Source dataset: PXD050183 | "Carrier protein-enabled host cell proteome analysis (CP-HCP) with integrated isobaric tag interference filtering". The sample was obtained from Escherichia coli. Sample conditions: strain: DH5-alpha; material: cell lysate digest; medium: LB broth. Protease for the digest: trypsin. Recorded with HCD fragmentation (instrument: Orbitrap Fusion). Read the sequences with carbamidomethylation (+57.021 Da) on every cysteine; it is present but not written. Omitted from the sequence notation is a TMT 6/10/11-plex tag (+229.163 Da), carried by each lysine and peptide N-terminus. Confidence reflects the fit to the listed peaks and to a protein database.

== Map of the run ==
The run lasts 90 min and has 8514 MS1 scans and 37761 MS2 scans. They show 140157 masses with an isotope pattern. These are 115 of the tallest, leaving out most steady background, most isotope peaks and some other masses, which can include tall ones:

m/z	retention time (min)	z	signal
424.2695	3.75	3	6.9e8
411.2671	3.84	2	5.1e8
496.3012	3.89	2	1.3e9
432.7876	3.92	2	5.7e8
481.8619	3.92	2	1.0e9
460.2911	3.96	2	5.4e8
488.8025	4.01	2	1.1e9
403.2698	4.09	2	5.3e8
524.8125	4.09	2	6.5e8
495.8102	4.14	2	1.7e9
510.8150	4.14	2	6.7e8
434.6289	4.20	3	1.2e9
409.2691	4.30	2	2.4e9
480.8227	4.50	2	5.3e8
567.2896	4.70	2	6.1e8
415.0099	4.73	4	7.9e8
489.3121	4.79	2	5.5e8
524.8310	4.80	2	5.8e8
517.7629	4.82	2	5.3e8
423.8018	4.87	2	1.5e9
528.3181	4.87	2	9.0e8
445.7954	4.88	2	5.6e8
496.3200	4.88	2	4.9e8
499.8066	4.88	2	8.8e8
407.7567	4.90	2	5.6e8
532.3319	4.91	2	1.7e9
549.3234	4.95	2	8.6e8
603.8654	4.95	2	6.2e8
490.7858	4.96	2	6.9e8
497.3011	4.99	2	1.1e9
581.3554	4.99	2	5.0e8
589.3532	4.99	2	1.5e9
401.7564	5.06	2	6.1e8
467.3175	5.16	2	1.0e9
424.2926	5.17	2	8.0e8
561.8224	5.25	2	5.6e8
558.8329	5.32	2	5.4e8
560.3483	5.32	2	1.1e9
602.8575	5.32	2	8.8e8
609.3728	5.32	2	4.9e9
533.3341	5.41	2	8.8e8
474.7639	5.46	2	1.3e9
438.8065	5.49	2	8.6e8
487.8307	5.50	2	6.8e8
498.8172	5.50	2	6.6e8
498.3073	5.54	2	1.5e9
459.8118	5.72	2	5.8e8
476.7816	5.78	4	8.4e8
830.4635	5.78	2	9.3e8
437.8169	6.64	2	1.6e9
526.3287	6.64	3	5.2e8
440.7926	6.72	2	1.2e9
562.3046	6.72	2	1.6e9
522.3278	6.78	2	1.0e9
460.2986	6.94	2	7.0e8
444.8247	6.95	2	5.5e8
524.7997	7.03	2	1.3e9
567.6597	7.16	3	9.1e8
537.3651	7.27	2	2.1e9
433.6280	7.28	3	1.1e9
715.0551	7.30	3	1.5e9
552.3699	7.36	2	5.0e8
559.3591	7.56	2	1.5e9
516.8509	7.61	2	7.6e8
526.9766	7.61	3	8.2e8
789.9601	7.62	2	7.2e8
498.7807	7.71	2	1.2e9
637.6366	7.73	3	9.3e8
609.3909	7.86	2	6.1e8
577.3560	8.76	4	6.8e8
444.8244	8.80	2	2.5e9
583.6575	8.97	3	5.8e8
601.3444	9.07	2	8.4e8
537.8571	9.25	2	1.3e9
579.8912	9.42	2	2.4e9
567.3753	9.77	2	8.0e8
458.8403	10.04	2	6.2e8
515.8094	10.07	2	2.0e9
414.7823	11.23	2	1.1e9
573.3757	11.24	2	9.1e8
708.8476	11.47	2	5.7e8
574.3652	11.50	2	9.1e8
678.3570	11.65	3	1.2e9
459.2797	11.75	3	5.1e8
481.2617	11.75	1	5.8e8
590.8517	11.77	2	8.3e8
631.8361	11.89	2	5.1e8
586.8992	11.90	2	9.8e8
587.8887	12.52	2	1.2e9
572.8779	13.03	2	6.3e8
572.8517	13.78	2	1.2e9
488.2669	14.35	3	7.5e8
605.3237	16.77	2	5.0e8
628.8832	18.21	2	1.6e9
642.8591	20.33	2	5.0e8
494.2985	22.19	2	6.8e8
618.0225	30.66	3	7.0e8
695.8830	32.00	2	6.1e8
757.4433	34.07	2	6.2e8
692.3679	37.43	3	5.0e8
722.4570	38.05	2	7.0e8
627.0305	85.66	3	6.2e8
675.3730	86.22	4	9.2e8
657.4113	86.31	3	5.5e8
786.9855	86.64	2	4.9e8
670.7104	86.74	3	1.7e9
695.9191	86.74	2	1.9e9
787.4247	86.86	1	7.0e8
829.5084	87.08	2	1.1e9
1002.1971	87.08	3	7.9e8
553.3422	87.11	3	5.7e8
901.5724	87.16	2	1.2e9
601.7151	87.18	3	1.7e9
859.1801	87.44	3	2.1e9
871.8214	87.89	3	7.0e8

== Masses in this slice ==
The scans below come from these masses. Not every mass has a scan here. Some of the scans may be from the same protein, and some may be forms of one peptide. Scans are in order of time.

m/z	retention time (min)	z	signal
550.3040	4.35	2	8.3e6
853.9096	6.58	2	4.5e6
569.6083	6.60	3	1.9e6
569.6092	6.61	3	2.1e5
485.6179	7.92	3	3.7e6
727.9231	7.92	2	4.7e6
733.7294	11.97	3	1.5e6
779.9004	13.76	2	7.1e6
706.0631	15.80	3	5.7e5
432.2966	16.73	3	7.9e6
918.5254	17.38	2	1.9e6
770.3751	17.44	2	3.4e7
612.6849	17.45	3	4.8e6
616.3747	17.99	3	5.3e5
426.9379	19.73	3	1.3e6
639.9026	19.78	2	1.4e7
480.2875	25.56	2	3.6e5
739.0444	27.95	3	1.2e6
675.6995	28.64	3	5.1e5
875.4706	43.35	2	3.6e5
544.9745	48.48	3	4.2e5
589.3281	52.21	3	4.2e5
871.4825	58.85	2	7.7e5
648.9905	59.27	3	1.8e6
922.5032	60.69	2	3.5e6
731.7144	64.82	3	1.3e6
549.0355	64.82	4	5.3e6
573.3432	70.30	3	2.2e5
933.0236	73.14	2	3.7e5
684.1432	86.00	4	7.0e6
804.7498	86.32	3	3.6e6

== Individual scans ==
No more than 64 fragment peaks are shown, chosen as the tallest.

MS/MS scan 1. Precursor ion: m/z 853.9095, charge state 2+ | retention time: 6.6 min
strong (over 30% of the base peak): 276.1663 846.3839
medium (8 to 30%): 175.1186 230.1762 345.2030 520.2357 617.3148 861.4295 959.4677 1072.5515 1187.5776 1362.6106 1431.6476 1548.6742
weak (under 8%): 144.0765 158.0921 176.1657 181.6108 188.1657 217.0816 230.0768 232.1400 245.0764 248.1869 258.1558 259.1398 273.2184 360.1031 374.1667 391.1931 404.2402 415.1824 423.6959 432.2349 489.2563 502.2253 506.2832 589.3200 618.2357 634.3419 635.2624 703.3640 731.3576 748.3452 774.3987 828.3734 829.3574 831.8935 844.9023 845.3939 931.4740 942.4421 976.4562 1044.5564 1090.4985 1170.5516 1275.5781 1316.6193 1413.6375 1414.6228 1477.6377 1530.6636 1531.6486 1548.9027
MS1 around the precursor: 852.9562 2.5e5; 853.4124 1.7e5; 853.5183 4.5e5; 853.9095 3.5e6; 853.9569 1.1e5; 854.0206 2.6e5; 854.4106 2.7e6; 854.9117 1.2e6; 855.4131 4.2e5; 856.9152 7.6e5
Putative peptide: DSGQNDLIDEDTR (99%)
Source protein: Magnesium and cobalt efflux protein CorC (corC, P0AE80)
Annotated peaks: [(175.1186, "y1"), (276.1663, "y2"), (391.1931, "y3"), (520.2357, "y4"), (635.2624, "y5"), (748.3452, "y6"), (861.4295, "y7"), (976.4562, "y8"), (1090.4985, "y9"), (1275.5781, "y11"), (1362.6106, "y12"), (345.2030, "b1"), (432.2349, "b2"), (489.2563, "b3"), (617.3148, "b4"), (731.3576, "b5"), (846.3839, "b6"), (959.4677, "b7"), (1072.5515, "b8"), (1187.5776, "b9"), (1316.6193, "b10"), (1431.6476, "b11"), (158.0921, "y1-NH3"), (258.1558, "y2-H2O"), (259.1398, "y2-NH3"), (374.1667, "y3-NH3"), (502.2253, "y4-H2O"), (618.2357, "y5-NH3"), (828.3734, "b6-H2O"), (829.3574, "b6-NH3"), (942.4421, "b7-NH3"), (1170.5516, "b9-NH3"), (1413.6375, "b11-H2O"), (1414.6228, "b11-NH3"), (404.2402, "a2"), (931.4740, "a7"), (1044.5564, "a8"), (844.9023, "parent-H2O++"), (845.3939, "parent-NH3++"), (217.0816, "internal-DT"), (230.0768, "internal-ND"), (245.0764, "internal-DE"), (360.1031, "internal-DED")]

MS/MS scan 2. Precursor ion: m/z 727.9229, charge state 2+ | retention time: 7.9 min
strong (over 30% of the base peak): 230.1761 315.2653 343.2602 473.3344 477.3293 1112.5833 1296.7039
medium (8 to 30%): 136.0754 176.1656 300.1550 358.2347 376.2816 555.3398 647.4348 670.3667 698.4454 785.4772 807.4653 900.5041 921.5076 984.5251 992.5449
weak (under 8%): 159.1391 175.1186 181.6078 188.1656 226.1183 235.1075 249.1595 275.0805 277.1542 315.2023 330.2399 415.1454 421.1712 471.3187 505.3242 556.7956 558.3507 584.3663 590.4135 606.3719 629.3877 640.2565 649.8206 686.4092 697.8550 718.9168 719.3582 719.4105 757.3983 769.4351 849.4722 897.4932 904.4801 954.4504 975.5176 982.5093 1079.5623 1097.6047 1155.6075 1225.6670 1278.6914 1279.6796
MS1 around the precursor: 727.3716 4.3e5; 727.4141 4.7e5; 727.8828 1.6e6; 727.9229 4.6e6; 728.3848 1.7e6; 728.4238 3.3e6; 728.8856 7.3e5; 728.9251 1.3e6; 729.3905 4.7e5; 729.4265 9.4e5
Putative peptide: IPDDSPQPK (99%)
Source protein: Magnesium and cobalt efflux protein CorC (corC, P0AE80)
Annotated peaks: [(376.2816, "y1"), (473.3344, "y2"), (698.4454, "y4"), (785.4772, "y5"), (900.5041, "y6"), (1112.5833, "y8"), (556.7956, "y8++"), (343.2602, "b1"), (555.3398, "b3"), (670.3667, "b4"), (757.3983, "b5"), (982.5093, "b7"), (1079.5623, "b8"), (584.3663, "y3-NH3"), (315.2653, "a1"), (718.9168, "parent-H2O++"), (719.4105, "parent-NH3++"), (226.1183, "internal-PQ")]

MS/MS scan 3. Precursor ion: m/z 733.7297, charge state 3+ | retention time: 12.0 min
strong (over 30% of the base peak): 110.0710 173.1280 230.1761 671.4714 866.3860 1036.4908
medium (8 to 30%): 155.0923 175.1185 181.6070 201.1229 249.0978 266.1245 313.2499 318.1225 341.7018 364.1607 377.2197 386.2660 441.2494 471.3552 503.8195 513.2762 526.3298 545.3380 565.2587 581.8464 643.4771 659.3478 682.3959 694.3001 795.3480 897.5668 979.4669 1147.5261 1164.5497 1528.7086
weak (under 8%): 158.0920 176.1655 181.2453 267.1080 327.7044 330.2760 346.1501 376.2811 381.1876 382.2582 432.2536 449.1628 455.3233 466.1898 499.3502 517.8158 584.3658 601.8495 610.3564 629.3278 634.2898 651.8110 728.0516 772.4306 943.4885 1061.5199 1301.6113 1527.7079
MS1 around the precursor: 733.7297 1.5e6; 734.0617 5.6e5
Putative peptide: AMLHAQSGISSDIGTTPGAR (90%)
Source protein: Uncharacterized protein YjjI (yjjI, P37342)
Annotated peaks: [(175.1185, "y1"), (659.3478, "y7"), (772.4306, "y8"), (1061.5199, "y11"), (432.2536, "b2"), (545.3380, "b3"), (682.3959, "b4"), (341.7018, "b4++"), (377.2197, "b5++"), (441.2494, "b6++"), (513.2762, "b8++"), (158.0920, "y1-NH3"), (1301.6113, "y14-NH3"), (728.0516, "parent-NH3+++"), (110.0710, "H immonium")]

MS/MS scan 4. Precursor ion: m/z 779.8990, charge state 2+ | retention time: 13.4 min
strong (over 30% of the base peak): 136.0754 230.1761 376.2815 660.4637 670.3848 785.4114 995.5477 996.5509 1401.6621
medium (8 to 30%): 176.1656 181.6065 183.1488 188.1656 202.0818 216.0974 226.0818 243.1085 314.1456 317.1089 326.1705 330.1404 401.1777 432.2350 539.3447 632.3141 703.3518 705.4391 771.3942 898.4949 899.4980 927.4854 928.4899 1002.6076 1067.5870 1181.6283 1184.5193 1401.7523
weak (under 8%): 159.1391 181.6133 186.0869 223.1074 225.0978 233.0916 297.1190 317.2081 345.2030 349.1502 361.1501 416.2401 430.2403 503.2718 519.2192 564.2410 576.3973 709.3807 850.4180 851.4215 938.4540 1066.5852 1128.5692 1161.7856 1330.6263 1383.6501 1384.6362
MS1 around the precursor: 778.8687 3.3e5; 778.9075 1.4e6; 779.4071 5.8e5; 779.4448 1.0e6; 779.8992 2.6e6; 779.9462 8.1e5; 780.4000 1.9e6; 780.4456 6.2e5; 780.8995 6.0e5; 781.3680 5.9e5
Putative peptide: SDAEAFSMDK (99%)
Source protein: Magnesium and cobalt efflux protein CorC (corC, P0AE80)
Annotated peaks: [(376.2815, "y1"), (709.3807, "y4"), (927.4854, "y6"), (317.2081, "b1"), (432.2350, "b2"), (503.2718, "b3"), (632.3141, "b4"), (703.3518, "b5"), (850.4180, "b6"), (771.3942, "parent-NH3++"), (851.4215, "b6 M+1")]

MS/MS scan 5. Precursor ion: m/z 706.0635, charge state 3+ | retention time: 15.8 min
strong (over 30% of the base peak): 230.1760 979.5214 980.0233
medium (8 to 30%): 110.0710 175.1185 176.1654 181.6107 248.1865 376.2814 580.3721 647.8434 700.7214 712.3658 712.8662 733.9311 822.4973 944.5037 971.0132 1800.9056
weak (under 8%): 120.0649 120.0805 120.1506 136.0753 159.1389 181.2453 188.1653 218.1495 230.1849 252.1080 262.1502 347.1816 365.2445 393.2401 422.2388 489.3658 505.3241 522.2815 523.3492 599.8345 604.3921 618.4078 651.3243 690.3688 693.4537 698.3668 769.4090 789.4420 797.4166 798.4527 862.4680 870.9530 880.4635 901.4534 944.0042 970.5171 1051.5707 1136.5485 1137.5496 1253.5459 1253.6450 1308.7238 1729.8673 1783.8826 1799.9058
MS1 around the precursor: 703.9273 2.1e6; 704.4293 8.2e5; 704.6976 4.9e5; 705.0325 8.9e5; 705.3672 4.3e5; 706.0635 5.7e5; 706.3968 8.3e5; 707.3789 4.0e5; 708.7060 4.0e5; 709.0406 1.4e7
Putative peptide: YEEGKNDELGFK (99%)
Source protein: Putative lipoprotein AcfD homolog (yghJ, P0CK95)
Annotated peaks: [(376.2814, "y1"), (523.3492, "y2"), (580.3721, "y3"), (693.4537, "y4"), (822.4973, "y5"), (1051.5707, "y7"), (862.4680, "y11++"), (393.2401, "b1"), (522.2815, "b2"), (651.3243, "b3"), (647.8434, "b7++"), (712.3658, "b8++"), (797.4166, "b10++"), (870.9530, "b11++"), (789.4420, "y10-NH3++"), (365.2445, "a1"), (120.0805, "F immonium"), (136.0753, "Y immonium"), (712.8662, "b8++ M+1")]

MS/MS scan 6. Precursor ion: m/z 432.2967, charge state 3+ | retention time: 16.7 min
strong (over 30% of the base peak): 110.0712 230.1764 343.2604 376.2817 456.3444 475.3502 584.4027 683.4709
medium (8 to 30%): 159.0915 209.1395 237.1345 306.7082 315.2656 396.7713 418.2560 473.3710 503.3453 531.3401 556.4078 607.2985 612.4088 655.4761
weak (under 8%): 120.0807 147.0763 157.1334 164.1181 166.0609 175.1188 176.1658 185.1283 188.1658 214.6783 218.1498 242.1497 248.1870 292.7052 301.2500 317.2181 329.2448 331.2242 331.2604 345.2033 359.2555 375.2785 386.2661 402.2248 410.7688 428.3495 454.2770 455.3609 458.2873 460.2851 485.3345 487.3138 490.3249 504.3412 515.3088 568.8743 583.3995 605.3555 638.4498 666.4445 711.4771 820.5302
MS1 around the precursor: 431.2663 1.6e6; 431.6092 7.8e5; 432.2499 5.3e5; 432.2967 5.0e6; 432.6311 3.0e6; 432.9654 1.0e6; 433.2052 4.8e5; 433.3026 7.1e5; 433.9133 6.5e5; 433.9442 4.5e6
Putative peptide: IIQVHVK (99%)
Source protein: Magnesium and cobalt efflux protein CorC (corC, P0AE80)
Annotated peaks: [(376.2817, "y1"), (475.3502, "y2"), (612.4088, "y3"), (306.7082, "y3++"), (711.4771, "y4"), (343.2604, "b1"), (456.3444, "b2"), (584.4027, "b3"), (683.4709, "b4"), (820.5302, "b5"), (410.7688, "b5++"), (359.2555, "y1-NH3"), (666.4445, "b4-NH3"), (315.2656, "a1"), (428.3495, "a2"), (556.4078, "a3"), (655.4761, "a4"), (110.0712, "H immonium")]

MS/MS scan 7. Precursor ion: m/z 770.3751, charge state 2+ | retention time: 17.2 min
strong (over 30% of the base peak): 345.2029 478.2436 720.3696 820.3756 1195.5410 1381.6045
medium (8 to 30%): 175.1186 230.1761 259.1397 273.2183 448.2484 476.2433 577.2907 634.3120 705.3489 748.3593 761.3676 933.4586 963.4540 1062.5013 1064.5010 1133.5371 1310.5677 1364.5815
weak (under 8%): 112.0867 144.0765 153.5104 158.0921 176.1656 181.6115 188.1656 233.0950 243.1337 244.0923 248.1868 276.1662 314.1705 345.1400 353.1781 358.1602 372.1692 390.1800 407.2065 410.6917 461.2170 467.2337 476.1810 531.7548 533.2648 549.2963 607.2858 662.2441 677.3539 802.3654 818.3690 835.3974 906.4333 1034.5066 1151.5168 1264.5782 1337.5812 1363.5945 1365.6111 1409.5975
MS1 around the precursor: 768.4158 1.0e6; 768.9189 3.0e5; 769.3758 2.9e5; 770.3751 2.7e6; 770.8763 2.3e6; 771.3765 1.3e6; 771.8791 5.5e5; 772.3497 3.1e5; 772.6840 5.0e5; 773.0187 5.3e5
Putative peptide: unassigned

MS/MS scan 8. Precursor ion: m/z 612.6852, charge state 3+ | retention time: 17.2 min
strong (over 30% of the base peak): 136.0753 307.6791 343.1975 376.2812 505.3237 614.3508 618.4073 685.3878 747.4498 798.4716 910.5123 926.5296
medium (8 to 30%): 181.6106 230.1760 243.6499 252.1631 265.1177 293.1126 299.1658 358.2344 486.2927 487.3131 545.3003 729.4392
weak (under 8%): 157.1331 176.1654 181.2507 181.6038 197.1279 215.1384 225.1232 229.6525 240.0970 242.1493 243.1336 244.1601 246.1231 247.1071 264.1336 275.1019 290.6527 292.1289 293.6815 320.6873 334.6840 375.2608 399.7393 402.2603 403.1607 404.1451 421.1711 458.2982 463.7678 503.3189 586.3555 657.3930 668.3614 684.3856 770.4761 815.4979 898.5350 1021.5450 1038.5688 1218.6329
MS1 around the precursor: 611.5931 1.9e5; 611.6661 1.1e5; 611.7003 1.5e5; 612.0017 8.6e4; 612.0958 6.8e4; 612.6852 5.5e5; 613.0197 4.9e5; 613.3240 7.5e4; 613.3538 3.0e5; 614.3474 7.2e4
Putative peptide: QQQALQYELEK (99%)
Source protein: Z-ring associated protein G (zapG, P0ADW5)
Annotated peaks: [(376.2812, "y1"), (505.3237, "y2"), (618.4073, "y3"), (747.4498, "y4"), (910.5123, "y5"), (1038.5688, "y6"), (358.2344, "b1"), (486.2927, "b2"), (614.3508, "b3"), (685.3878, "b4"), (798.4716, "b5"), (926.5296, "b6"), (1218.6329, "b8"), (487.3131, "y2-H2O"), (244.1601, "y2-H2O++"), (729.4392, "y4-H2O"), (1021.5450, "y6-NH3"), (668.3614, "b4-NH3"), (458.2982, "a2"), (586.3555, "a3"), (657.3930, "a4"), (770.4761, "a5"), (898.5350, "a6"), (215.1384, "internal-EL-CO"), (225.1232, "internal-EL-H2O"), (242.1493, "internal-LQ"), (243.1336, "internal-EL"), (264.1336, "internal-QY-CO"), (265.1177, "internal-YE-CO"), (275.1019, "internal-YE-H2O"), (292.1289, "internal-QY"), (293.1126, "internal-YE"), (403.1607, "internal-QYE-H2O"), (421.1711, "internal-QYE"), (136.0753, "Y immonium")]

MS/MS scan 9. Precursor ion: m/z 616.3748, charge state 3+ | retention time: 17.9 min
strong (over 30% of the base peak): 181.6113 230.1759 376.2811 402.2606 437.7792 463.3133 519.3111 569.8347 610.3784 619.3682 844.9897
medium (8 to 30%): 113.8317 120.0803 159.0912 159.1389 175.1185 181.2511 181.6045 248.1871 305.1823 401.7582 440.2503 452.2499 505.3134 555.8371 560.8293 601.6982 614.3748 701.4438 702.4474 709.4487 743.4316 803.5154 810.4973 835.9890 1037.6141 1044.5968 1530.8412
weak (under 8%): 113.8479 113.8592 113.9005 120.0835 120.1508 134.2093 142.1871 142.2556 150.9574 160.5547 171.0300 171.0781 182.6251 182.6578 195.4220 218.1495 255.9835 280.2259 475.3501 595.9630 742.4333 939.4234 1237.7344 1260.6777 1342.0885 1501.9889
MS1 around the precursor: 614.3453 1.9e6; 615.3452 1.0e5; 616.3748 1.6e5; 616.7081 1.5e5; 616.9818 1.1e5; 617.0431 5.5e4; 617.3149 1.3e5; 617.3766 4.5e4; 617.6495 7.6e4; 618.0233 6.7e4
Putative peptide: KTDAYTVFSK (99%)
Source protein: Toxin YhaV (yhaV, P64595)
Annotated peaks: [(376.2811, "y1"), (463.3133, "y2"), (610.3784, "y3"), (709.4487, "y4"), (810.4973, "y5"), (1044.5968, "y7"), (1260.6777, "y9"), (803.5154, "b3"), (402.2606, "b3++"), (437.7792, "b4++"), (1037.6141, "b5"), (519.3111, "b5++"), (569.8347, "b6++"), (1237.7344, "b7"), (619.3682, "b7++"), (560.8293, "b6-H2O++"), (120.0803, "F immonium")]

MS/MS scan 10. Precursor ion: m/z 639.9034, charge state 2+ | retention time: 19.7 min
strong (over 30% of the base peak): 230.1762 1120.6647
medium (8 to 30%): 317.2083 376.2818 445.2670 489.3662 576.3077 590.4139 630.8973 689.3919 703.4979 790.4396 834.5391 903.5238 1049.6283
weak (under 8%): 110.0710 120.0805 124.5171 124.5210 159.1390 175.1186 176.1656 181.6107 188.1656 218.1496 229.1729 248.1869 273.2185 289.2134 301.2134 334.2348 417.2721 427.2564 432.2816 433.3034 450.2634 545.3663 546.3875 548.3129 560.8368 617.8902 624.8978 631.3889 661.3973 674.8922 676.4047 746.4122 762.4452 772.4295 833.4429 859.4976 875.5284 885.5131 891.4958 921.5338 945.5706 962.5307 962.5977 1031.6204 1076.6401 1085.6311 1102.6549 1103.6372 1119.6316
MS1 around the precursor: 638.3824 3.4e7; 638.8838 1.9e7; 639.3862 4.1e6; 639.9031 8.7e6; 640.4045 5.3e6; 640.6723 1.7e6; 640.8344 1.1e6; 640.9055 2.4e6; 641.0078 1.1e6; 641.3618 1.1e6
Putative peptide: SQMITLK (99%)
Source protein: Magnesium and cobalt efflux protein CorC (corC, P0AE80)
Annotated peaks: [(376.2818, "y1"), (489.3662, "y2"), (590.4139, "y3"), (703.4979, "y4"), (834.5391, "y5"), (962.5977, "y6"), (317.2083, "b1"), (445.2670, "b2"), (576.3077, "b3"), (689.3919, "b4"), (790.4396, "b5"), (903.5238, "b6"), (945.5706, "y6-NH3"), (427.2564, "b2-H2O"), (772.4295, "b5-H2O"), (885.5131, "b6-H2O"), (289.2134, "a1"), (417.2721, "a2"), (548.3129, "a3"), (661.3973, "a4"), (762.4452, "a5"), (875.5284, "a6"), (630.8973, "parent-H2O++"), (631.3889, "parent-NH3++")]

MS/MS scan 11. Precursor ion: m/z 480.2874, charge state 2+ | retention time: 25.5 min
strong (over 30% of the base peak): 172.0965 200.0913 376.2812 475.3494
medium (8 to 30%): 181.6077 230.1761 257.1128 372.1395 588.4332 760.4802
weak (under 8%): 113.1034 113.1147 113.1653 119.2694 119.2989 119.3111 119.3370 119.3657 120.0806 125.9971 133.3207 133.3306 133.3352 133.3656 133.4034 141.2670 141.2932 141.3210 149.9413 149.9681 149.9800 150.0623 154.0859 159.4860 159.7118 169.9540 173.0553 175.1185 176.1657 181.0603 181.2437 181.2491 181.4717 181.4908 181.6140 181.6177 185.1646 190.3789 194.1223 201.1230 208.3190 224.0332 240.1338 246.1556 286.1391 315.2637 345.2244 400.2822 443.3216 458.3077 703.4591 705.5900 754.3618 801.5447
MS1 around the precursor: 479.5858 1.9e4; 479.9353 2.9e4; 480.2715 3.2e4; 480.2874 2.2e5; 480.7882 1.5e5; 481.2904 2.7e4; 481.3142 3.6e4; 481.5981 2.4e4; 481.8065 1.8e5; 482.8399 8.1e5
Putative peptide: no reliable match

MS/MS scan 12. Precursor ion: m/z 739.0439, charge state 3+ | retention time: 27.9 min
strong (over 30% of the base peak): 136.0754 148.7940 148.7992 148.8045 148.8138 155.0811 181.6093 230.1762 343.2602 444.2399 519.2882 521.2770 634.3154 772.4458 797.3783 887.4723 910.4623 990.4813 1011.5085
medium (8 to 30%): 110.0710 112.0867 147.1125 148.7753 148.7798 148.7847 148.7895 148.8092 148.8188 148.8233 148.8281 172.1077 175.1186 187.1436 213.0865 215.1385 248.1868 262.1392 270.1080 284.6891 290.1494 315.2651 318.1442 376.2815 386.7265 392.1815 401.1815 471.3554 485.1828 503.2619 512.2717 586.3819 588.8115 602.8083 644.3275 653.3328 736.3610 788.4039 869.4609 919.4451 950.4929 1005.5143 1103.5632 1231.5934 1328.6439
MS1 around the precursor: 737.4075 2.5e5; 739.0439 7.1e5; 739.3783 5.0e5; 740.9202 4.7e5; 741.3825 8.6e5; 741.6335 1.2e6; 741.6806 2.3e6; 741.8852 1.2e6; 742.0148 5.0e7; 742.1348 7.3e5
Putative peptide: AM(ox)LHAQSGISSDIGTTPGAR (60%); something else (40%)
Source protein: Uncharacterized protein YjjI (yjjI, P37342), if the peptide is right
Annotated peaks: [(175.1186, "y1"), (772.4458, "y8"), (386.7265, "y8++"), (887.4723, "y9"), (444.2399, "y9++"), (521.2770, "b8++"), (869.4609, "y9-H2O"), (512.2717, "b8-H2O++"), (110.0710, "H immonium"), (230.1762, "cleaved tag")]

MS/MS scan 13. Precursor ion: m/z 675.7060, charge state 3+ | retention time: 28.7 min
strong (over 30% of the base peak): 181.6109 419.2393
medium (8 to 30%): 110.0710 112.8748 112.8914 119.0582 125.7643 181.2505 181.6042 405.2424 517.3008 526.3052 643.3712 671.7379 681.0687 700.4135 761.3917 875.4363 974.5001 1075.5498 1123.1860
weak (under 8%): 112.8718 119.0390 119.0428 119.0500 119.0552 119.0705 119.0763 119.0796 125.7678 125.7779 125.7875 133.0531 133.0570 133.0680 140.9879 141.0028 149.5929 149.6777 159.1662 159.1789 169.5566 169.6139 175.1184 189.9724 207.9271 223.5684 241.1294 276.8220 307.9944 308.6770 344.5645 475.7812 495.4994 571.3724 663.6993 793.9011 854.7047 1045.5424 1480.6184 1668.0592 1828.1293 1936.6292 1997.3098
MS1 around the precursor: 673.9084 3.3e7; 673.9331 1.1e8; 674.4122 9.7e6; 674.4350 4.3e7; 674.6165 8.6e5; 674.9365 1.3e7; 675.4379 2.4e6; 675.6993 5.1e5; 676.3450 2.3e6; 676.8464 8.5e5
Putative peptide: VIEEHITVNPSSPAFR (99%)
Source protein: Toxin YhaV (yhaV, P64595)
Annotated peaks: [(175.1184, "y1"), (761.3917, "y7"), (875.4363, "y8"), (974.5001, "y9"), (1075.5498, "y10"), (571.3724, "b3"), (700.4135, "b4"), (419.2393, "b5++"), (475.7812, "b6++"), (526.3052, "b7++"), (517.3008, "b7-H2O++"), (110.0710, "H immonium")]

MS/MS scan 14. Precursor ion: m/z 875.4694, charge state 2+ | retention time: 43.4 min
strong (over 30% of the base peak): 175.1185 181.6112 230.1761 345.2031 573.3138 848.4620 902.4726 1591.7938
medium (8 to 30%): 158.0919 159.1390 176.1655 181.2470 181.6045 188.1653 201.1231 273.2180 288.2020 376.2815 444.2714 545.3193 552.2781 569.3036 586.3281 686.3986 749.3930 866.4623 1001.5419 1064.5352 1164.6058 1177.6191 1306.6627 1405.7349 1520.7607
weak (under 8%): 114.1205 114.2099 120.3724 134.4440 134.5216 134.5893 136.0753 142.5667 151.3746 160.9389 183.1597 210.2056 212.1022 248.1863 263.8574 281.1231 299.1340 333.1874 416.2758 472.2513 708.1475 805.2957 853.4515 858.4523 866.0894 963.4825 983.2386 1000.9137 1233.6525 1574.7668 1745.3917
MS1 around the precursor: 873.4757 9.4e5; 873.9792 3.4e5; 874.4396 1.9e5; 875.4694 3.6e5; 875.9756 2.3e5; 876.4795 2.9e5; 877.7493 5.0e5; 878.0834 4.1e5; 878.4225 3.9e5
Putative peptide: DVEITDVYPNSLR (99%)
Source protein: tRNA-2-methylthio-N(6)-dimethylallyladenosine synthase (miaB, P0AEI3)
Annotated peaks: [(175.1185, "y1"), (288.2020, "y2"), (586.3281, "y5"), (749.3930, "y6"), (848.4620, "y7"), (963.4825, "y8"), (1064.5352, "y9"), (1177.6191, "y10"), (1306.6627, "y11"), (1405.7349, "y12"), (345.2031, "b1"), (444.2714, "b2"), (573.3138, "b3"), (686.3986, "b4"), (902.4726, "b6"), (1001.5419, "b7"), (1164.6058, "b8"), (158.0919, "y1-NH3"), (472.2513, "y4-NH3"), (569.3036, "y5-NH3"), (416.2758, "a2"), (545.3193, "a3"), (866.4623, "parent-H2O++"), (201.1231, "internal-SL"), (212.1022, "internal-PN"), (281.1231, "internal-PNS-H2O"), (299.1340, "internal-PNS"), (136.0753, "Y immonium")]

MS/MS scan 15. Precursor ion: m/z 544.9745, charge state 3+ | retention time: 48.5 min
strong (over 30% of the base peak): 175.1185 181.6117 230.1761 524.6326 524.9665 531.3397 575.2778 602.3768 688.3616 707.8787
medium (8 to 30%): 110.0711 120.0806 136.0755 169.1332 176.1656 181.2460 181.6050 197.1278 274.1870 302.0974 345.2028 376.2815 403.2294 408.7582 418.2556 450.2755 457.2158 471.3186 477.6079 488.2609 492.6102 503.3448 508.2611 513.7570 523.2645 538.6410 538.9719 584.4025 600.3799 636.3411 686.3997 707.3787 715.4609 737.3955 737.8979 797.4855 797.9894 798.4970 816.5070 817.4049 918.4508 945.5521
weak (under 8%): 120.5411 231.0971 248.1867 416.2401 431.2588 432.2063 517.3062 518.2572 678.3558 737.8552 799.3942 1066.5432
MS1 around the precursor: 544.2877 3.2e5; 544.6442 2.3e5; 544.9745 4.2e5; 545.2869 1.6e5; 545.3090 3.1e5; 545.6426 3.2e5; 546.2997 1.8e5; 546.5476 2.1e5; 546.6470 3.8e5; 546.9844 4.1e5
Putative peptide: STIALTELGDEVR (99%)
Source protein: Putative lipoprotein AcfD homolog (yghJ, P0CK95)
Annotated peaks: [(175.1185, "y1"), (274.1870, "y2"), (403.2294, "y3"), (518.2572, "y4"), (575.2778, "y5"), (688.3616, "y6"), (817.4049, "y7"), (918.4508, "y8"), (418.2556, "b2"), (531.3397, "b3"), (602.3768, "b4"), (715.4609, "b5"), (816.5070, "b6"), (945.5521, "b7"), (799.3942, "y7-H2O"), (798.4970, "b6-H2O"), (503.3448, "a3"), (538.9719, "parent-H2O+++"), (231.0971, "internal-TE"), (302.0974, "internal-GDE")]

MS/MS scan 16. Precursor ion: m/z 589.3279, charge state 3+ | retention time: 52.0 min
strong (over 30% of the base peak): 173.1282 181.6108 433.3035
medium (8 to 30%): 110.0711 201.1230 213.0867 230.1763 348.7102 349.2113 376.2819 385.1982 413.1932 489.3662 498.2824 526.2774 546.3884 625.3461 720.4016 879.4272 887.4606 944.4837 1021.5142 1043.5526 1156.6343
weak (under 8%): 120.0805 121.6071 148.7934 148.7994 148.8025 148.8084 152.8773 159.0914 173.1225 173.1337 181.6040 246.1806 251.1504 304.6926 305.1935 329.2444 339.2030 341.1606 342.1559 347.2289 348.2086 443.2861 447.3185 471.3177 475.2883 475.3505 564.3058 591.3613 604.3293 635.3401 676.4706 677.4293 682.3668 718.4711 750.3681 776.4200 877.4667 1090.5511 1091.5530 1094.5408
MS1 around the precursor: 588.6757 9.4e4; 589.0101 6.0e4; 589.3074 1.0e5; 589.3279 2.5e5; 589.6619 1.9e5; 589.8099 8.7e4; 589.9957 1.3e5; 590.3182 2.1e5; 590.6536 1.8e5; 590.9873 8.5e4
Putative peptide: VNFEGTPDMIGK (99%)
Source protein: tRNA-2-methylthio-N(6)-dimethylallyladenosine synthase (miaB, P0AEI3)
Annotated peaks: [(376.2819, "y1"), (433.3035, "y2"), (546.3884, "y3"), (677.4293, "y4"), (329.2444, "b1"), (443.2861, "b2"), (776.4200, "b5"), (877.4667, "b6"), (120.0805, "F immonium")]

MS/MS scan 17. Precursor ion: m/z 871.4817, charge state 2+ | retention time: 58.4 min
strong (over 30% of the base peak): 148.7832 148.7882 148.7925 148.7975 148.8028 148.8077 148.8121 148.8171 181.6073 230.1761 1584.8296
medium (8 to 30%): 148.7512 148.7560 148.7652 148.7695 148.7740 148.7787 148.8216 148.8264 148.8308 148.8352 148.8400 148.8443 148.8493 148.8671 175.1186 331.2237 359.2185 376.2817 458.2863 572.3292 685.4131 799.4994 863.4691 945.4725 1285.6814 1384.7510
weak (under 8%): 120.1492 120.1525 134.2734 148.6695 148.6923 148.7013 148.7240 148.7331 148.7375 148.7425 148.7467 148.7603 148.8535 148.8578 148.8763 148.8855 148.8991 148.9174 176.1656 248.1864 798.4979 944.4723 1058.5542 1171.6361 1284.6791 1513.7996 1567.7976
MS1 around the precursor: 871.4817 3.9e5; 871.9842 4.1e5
Putative peptide: EVNLLGQNVNAWR (90%)
Source protein: tRNA-2-methylthio-N(6)-dimethylallyladenosine synthase (miaB, P0AEI3)
Annotated peaks: [(175.1186, "y1"), (944.4723, "y8"), (1284.6791, "y11"), (359.2185, "b1"), (458.2863, "b2"), (572.3292, "b3"), (685.4131, "b4"), (798.4979, "b5"), (331.2237, "a1")]

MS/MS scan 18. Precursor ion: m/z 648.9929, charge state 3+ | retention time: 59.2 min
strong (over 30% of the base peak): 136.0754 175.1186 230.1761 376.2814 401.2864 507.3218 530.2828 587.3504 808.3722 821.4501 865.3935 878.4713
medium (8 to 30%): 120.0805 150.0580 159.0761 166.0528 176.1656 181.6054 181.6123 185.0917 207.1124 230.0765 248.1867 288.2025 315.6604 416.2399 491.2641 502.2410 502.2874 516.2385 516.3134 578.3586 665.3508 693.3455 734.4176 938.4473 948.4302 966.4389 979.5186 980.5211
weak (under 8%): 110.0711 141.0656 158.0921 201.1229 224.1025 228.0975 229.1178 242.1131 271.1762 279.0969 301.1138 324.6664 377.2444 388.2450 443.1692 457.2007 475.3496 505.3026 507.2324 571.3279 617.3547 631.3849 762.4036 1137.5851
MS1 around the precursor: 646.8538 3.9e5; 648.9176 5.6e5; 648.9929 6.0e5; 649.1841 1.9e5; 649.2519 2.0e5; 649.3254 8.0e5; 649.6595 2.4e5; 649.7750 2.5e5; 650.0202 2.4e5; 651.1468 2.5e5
Putative peptide: GENYDGTTGSFADLLR (99%)
Source protein: tRNA-2-methylthio-N(6)-dimethylallyladenosine synthase (miaB, P0AEI3)
Annotated peaks: [(175.1186, "y1"), (288.2025, "y2"), (401.2864, "y3"), (516.3134, "y4"), (587.3504, "y5"), (734.4176, "y6"), (821.4501, "y7"), (878.4713, "y8"), (979.5186, "y9"), (1137.5851, "y11"), (693.3455, "b4"), (808.3722, "b5"), (865.3935, "b6"), (966.4389, "b7"), (158.0921, "y1-NH3"), (271.1762, "y2-NH3"), (948.4302, "b7-H2O"), (141.0656, "internal-GT-H2O"), (159.0761, "internal-GT"), (201.1229, "internal-DL-CO"), (229.1178, "internal-DL"), (279.0969, "internal-YD"), (120.0805, "F immonium"), (136.0754, "Y immonium"), (980.5211, "y9 M+1")]

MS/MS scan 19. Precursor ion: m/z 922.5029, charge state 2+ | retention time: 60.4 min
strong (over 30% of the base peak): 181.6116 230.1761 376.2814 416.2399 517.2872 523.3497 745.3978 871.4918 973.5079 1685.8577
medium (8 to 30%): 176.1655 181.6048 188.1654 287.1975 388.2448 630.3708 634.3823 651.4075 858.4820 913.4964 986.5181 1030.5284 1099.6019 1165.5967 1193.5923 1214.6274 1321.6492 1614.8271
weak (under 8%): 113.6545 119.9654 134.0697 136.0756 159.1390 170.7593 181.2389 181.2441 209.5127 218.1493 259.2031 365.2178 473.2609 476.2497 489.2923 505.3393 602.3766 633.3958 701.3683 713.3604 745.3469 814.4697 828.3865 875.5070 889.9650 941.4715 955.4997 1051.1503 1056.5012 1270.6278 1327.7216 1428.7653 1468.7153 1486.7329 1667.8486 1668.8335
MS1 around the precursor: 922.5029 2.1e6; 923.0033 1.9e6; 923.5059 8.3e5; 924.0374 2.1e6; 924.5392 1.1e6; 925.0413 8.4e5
Putative peptide: GETIDIDGYQFK (99%)
Source protein: Magnesium and cobalt efflux protein CorC (corC, P0AE80)
Annotated peaks: [(376.2814, "y1"), (523.3497, "y2"), (651.4075, "y3"), (814.4697, "y4"), (871.4918, "y5"), (986.5181, "y6"), (1099.6019, "y7"), (1214.6274, "y8"), (1327.7216, "y9"), (1428.7653, "y10"), (287.1975, "b1"), (416.2399, "b2"), (517.2872, "b3"), (630.3708, "b4"), (745.3978, "b5"), (858.4820, "b6"), (973.5079, "b7"), (1030.5284, "b8"), (1193.5923, "b9"), (1321.6492, "b10"), (1468.7153, "b11"), (505.3393, "y2-H2O"), (633.3958, "y3-H2O"), (634.3823, "y3-NH3"), (955.4997, "b7-H2O"), (259.2031, "a1"), (388.2448, "a2"), (489.2923, "a3"), (602.3766, "a4"), (1165.5967, "a9"), (913.4964, "parent-H2O++"), (136.0756, "Y immonium")]

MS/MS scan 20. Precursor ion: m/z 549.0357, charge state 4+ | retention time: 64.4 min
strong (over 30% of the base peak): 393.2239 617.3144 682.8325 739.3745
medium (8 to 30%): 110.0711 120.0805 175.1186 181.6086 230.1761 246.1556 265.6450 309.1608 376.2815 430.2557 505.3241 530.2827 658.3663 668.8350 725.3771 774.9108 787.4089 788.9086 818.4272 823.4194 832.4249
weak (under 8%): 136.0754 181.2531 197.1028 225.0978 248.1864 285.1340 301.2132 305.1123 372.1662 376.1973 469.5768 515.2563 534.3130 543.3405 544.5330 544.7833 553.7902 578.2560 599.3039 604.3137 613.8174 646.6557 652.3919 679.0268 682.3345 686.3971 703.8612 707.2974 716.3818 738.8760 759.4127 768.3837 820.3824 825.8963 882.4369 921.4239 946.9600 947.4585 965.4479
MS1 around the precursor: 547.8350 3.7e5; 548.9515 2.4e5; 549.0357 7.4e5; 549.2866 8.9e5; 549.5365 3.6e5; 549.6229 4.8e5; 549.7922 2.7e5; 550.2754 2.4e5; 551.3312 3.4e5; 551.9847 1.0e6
Putative peptide: AELDEYREELVSHFAR (99%)
Source protein: Z-ring associated protein G (zapG, P0ADW5)
Annotated peaks: [(175.1186, "y1"), (246.1556, "y2"), (393.2239, "y3"), (530.2827, "y4"), (265.6450, "y4++"), (617.3144, "y5"), (309.1608, "y5++"), (716.3818, "y6"), (703.8612, "y11++"), (469.5768, "y11+++"), (768.3837, "y12++"), (825.8963, "y13++"), (882.4369, "y14++"), (946.9600, "y15++"), (658.3663, "b4"), (787.4089, "b5"), (553.7902, "b7++"), (682.8325, "b9++"), (739.3745, "b10++"), (788.9086, "b11++"), (832.4249, "b12++"), (376.1973, "y3-NH3"), (599.3039, "y5-H2O"), (613.8174, "y10-NH3++"), (823.4194, "b12-H2O++"), (759.4127, "a5"), (544.5330, "parent-H2O++++"), (544.7833, "parent-NH3++++"), (197.1028, "internal-SH-CO"), (225.0978, "internal-SH"), (285.1340, "internal-HF"), (372.1662, "internal-SHF"), (578.2560, "internal-EYRE"), (110.0711, "H immonium"), (120.0805, "F immonium"), (136.0754, "Y immonium"), (947.4585, "y15++ M+1")]

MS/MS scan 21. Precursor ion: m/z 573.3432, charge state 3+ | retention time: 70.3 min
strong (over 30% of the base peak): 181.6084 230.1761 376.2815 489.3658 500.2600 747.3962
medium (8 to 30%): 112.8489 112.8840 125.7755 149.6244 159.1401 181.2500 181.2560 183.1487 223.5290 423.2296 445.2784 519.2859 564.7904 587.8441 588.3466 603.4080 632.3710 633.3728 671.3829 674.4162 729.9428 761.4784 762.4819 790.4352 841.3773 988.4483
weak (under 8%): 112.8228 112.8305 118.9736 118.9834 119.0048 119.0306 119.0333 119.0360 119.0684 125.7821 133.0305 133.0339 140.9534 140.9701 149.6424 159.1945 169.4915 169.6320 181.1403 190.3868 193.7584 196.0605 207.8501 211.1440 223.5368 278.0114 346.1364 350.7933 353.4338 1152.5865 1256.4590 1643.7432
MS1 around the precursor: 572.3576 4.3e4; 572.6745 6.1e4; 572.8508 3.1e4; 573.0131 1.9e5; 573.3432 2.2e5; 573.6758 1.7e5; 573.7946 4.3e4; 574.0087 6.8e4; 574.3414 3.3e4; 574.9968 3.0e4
Putative peptide: MGTLDPLGTNIK (99%)
Source protein: High-affinity zinc uptake system protein ZnuA (znuA, P39172)
Annotated peaks: [(376.2815, "y1"), (489.3658, "y2"), (603.4080, "y3"), (761.4784, "y5"), (519.2859, "b3"), (632.3710, "b4"), (747.3962, "b5")]

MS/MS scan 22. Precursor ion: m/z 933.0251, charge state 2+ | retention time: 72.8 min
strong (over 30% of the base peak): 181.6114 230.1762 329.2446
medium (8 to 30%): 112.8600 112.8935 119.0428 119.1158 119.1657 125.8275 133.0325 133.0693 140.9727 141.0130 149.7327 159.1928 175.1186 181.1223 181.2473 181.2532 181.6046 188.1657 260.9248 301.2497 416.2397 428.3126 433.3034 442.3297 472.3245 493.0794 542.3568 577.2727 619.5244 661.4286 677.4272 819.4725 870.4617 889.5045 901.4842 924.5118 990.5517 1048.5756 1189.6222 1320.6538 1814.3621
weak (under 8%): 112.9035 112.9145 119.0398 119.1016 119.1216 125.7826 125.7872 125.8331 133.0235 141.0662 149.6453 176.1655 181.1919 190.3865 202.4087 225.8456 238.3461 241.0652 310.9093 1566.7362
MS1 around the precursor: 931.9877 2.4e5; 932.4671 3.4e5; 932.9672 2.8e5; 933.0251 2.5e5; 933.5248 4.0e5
Relative to scan 16, the neutral mass is about 99.07 Da heavier. The peaks in common include that scan's b1, y2 and y4. Moved by the same mass: that scan's b2 to 542.3568 (b3 here).
Putative peptide: VVNFEGTPDMIGK (99%)
Source protein: tRNA-2-methylthio-N(6)-dimethylallyladenosine synthase (miaB, P0AEI3)
Annotated peaks: [(433.3034, "y2"), (677.4272, "y4"), (889.5045, "y6"), (990.5517, "y7"), (329.2446, "b1"), (428.3126, "b2"), (542.3568, "b3"), (301.2497, "a1"), (924.5118, "parent-NH3++")]

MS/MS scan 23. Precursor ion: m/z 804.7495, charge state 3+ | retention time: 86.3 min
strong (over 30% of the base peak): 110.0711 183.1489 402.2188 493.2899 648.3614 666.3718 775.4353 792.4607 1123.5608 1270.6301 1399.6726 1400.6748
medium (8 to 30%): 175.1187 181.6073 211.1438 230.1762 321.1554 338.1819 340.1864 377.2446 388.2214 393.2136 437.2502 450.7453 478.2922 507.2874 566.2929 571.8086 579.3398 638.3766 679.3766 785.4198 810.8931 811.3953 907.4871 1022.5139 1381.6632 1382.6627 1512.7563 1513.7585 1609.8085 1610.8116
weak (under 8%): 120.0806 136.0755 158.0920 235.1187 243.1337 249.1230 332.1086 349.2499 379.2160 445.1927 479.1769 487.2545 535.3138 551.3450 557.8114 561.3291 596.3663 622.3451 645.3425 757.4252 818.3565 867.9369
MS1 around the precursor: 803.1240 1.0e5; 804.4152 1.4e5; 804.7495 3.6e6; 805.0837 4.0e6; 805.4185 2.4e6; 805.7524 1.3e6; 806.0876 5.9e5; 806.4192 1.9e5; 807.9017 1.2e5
Putative peptide: FTTSHPIEFTDDIIEVYR (99%)
Source protein: tRNA-2-methylthio-N(6)-dimethylallyladenosine synthase (miaB, P0AEI3)
Annotated peaks: [(175.1187, "y1"), (338.1819, "y2"), (437.2502, "y3"), (566.2929, "y4"), (679.3766, "y5"), (792.4607, "y6"), (907.4871, "y7"), (1022.5139, "y8"), (1123.5608, "y9"), (1270.6301, "y10"), (1399.6726, "y11"), (1512.7563, "y12"), (1609.8085, "y13"), (666.3718, "b4"), (402.2188, "b5++"), (450.7453, "b6++"), (507.2874, "b7++"), (571.8086, "b8++"), (645.3425, "b9++"), (810.8931, "b12++"), (158.0920, "y1-NH3"), (321.1554, "y2-NH3"), (775.4353, "y6-NH3"), (388.2214, "y6-NH3++"), (1381.6632, "y11-H2O"), (648.3614, "b4-H2O"), (785.4198, "b5-H2O"), (393.2136, "b5-H2O++"), (183.1489, "internal-PI-CO"), (211.1438, "internal-PI"), (235.1187, "internal-HP"), (243.1337, "internal-IE"), (249.1230, "internal-FT"), (332.1086, "internal-TDD"), (340.1864, "internal-PIE"), (445.1927, "internal-TDDI"), (479.1769, "internal-FTDD"), (487.2545, "internal-PIEF"), (110.0711, "H immonium"), (120.0806, "F immonium"), (136.0755, "Y immonium"), (811.3953, "b12++ M+1"), (1382.6627, "y11-H2O M+1"), (1400.6748, "y11 M+1"), (1513.7585, "y12 M+1"), (1610.8116, "y13 M+1")]

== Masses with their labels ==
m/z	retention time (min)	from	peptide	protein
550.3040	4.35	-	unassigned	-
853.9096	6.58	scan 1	DSGQNDLIDEDTR	corC
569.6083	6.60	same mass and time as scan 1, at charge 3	DSGQNDLIDEDTR	corC
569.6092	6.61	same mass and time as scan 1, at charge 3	DSGQNDLIDEDTR	corC
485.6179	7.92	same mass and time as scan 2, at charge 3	IPDDSPQPK	corC
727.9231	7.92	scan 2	IPDDSPQPK	corC
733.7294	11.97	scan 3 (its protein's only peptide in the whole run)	AMLHAQSGISSDIGTTPGAR	yjjI (rests on one peptide)
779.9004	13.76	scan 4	SDAEAFSMDK	corC
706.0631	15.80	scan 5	YEEGKNDELGFK	yghJ
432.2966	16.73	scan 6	IIQVHVK	corC
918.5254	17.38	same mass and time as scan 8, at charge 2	QQQALQYELEK	zapG
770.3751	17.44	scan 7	unassigned	-
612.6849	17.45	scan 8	QQQALQYELEK	zapG
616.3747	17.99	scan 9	KTDAYTVFSK	yhaV
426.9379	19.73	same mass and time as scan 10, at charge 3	SQMITLK	corC
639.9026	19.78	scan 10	SQMITLK	corC
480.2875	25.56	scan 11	unassigned	-
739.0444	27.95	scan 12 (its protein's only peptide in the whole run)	AM(ox)LHAQSGISSDIGTTPGAR (uncertain)	yjjI, if the peptide is right (rests on one peptide)
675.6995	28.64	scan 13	VIEEHITVNPSSPAFR	yhaV
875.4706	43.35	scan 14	DVEITDVYPNSLR	miaB
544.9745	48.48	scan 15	STIALTELGDEVR	yghJ
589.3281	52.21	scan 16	VNFEGTPDMIGK	miaB
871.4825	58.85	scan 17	EVNLLGQNVNAWR	miaB
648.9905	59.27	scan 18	GENYDGTTGSFADLLR	miaB
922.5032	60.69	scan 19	GETIDIDGYQFK	corC
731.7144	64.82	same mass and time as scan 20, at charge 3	AELDEYREELVSHFAR	zapG
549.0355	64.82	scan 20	AELDEYREELVSHFAR	zapG
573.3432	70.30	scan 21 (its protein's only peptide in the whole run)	MGTLDPLGTNIK	znuA (rests on one peptide)
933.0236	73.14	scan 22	VVNFEGTPDMIGK	miaB
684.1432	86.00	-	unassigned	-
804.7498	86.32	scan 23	FTTSHPIEFTDDIIEVYR	miaB

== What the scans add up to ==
- Scans 1, 2, 4, 6, 10 and 19: 6 peptides of Magnesium and cobalt efflux protein CorC (corC, P0AE80). These scans cover residues 43-55, 77-83, 128-137, 254-265 and 274-289 of its 292 residues.
- Scans 5 and 15: 2 peptides of Putative lipoprotein AcfD homolog (yghJ, P0CK95). These scans cover residues 332-344 and 964-975 of its 1520 residues.
- Scans 8 and 20: 2 peptides of Z-ring associated protein G (zapG, P0ADW5). These scans cover residues 30-40 and 43-58 of its 132 residues.
- Scans 9 and 13: 2 peptides of Toxin YhaV (yhaV, P64595). These scans cover residues 55-70 and 123-132 of its 154 residues.
- Scans 14, 16, 17, 18, 22 and 23: 6 peptides of tRNA-2-methylthio-N(6)-dimethylallyladenosine synthase (miaB, P0AEI3). These scans cover residues 195-223, 236-253, 409-421 and 424-436 of its 474 residues.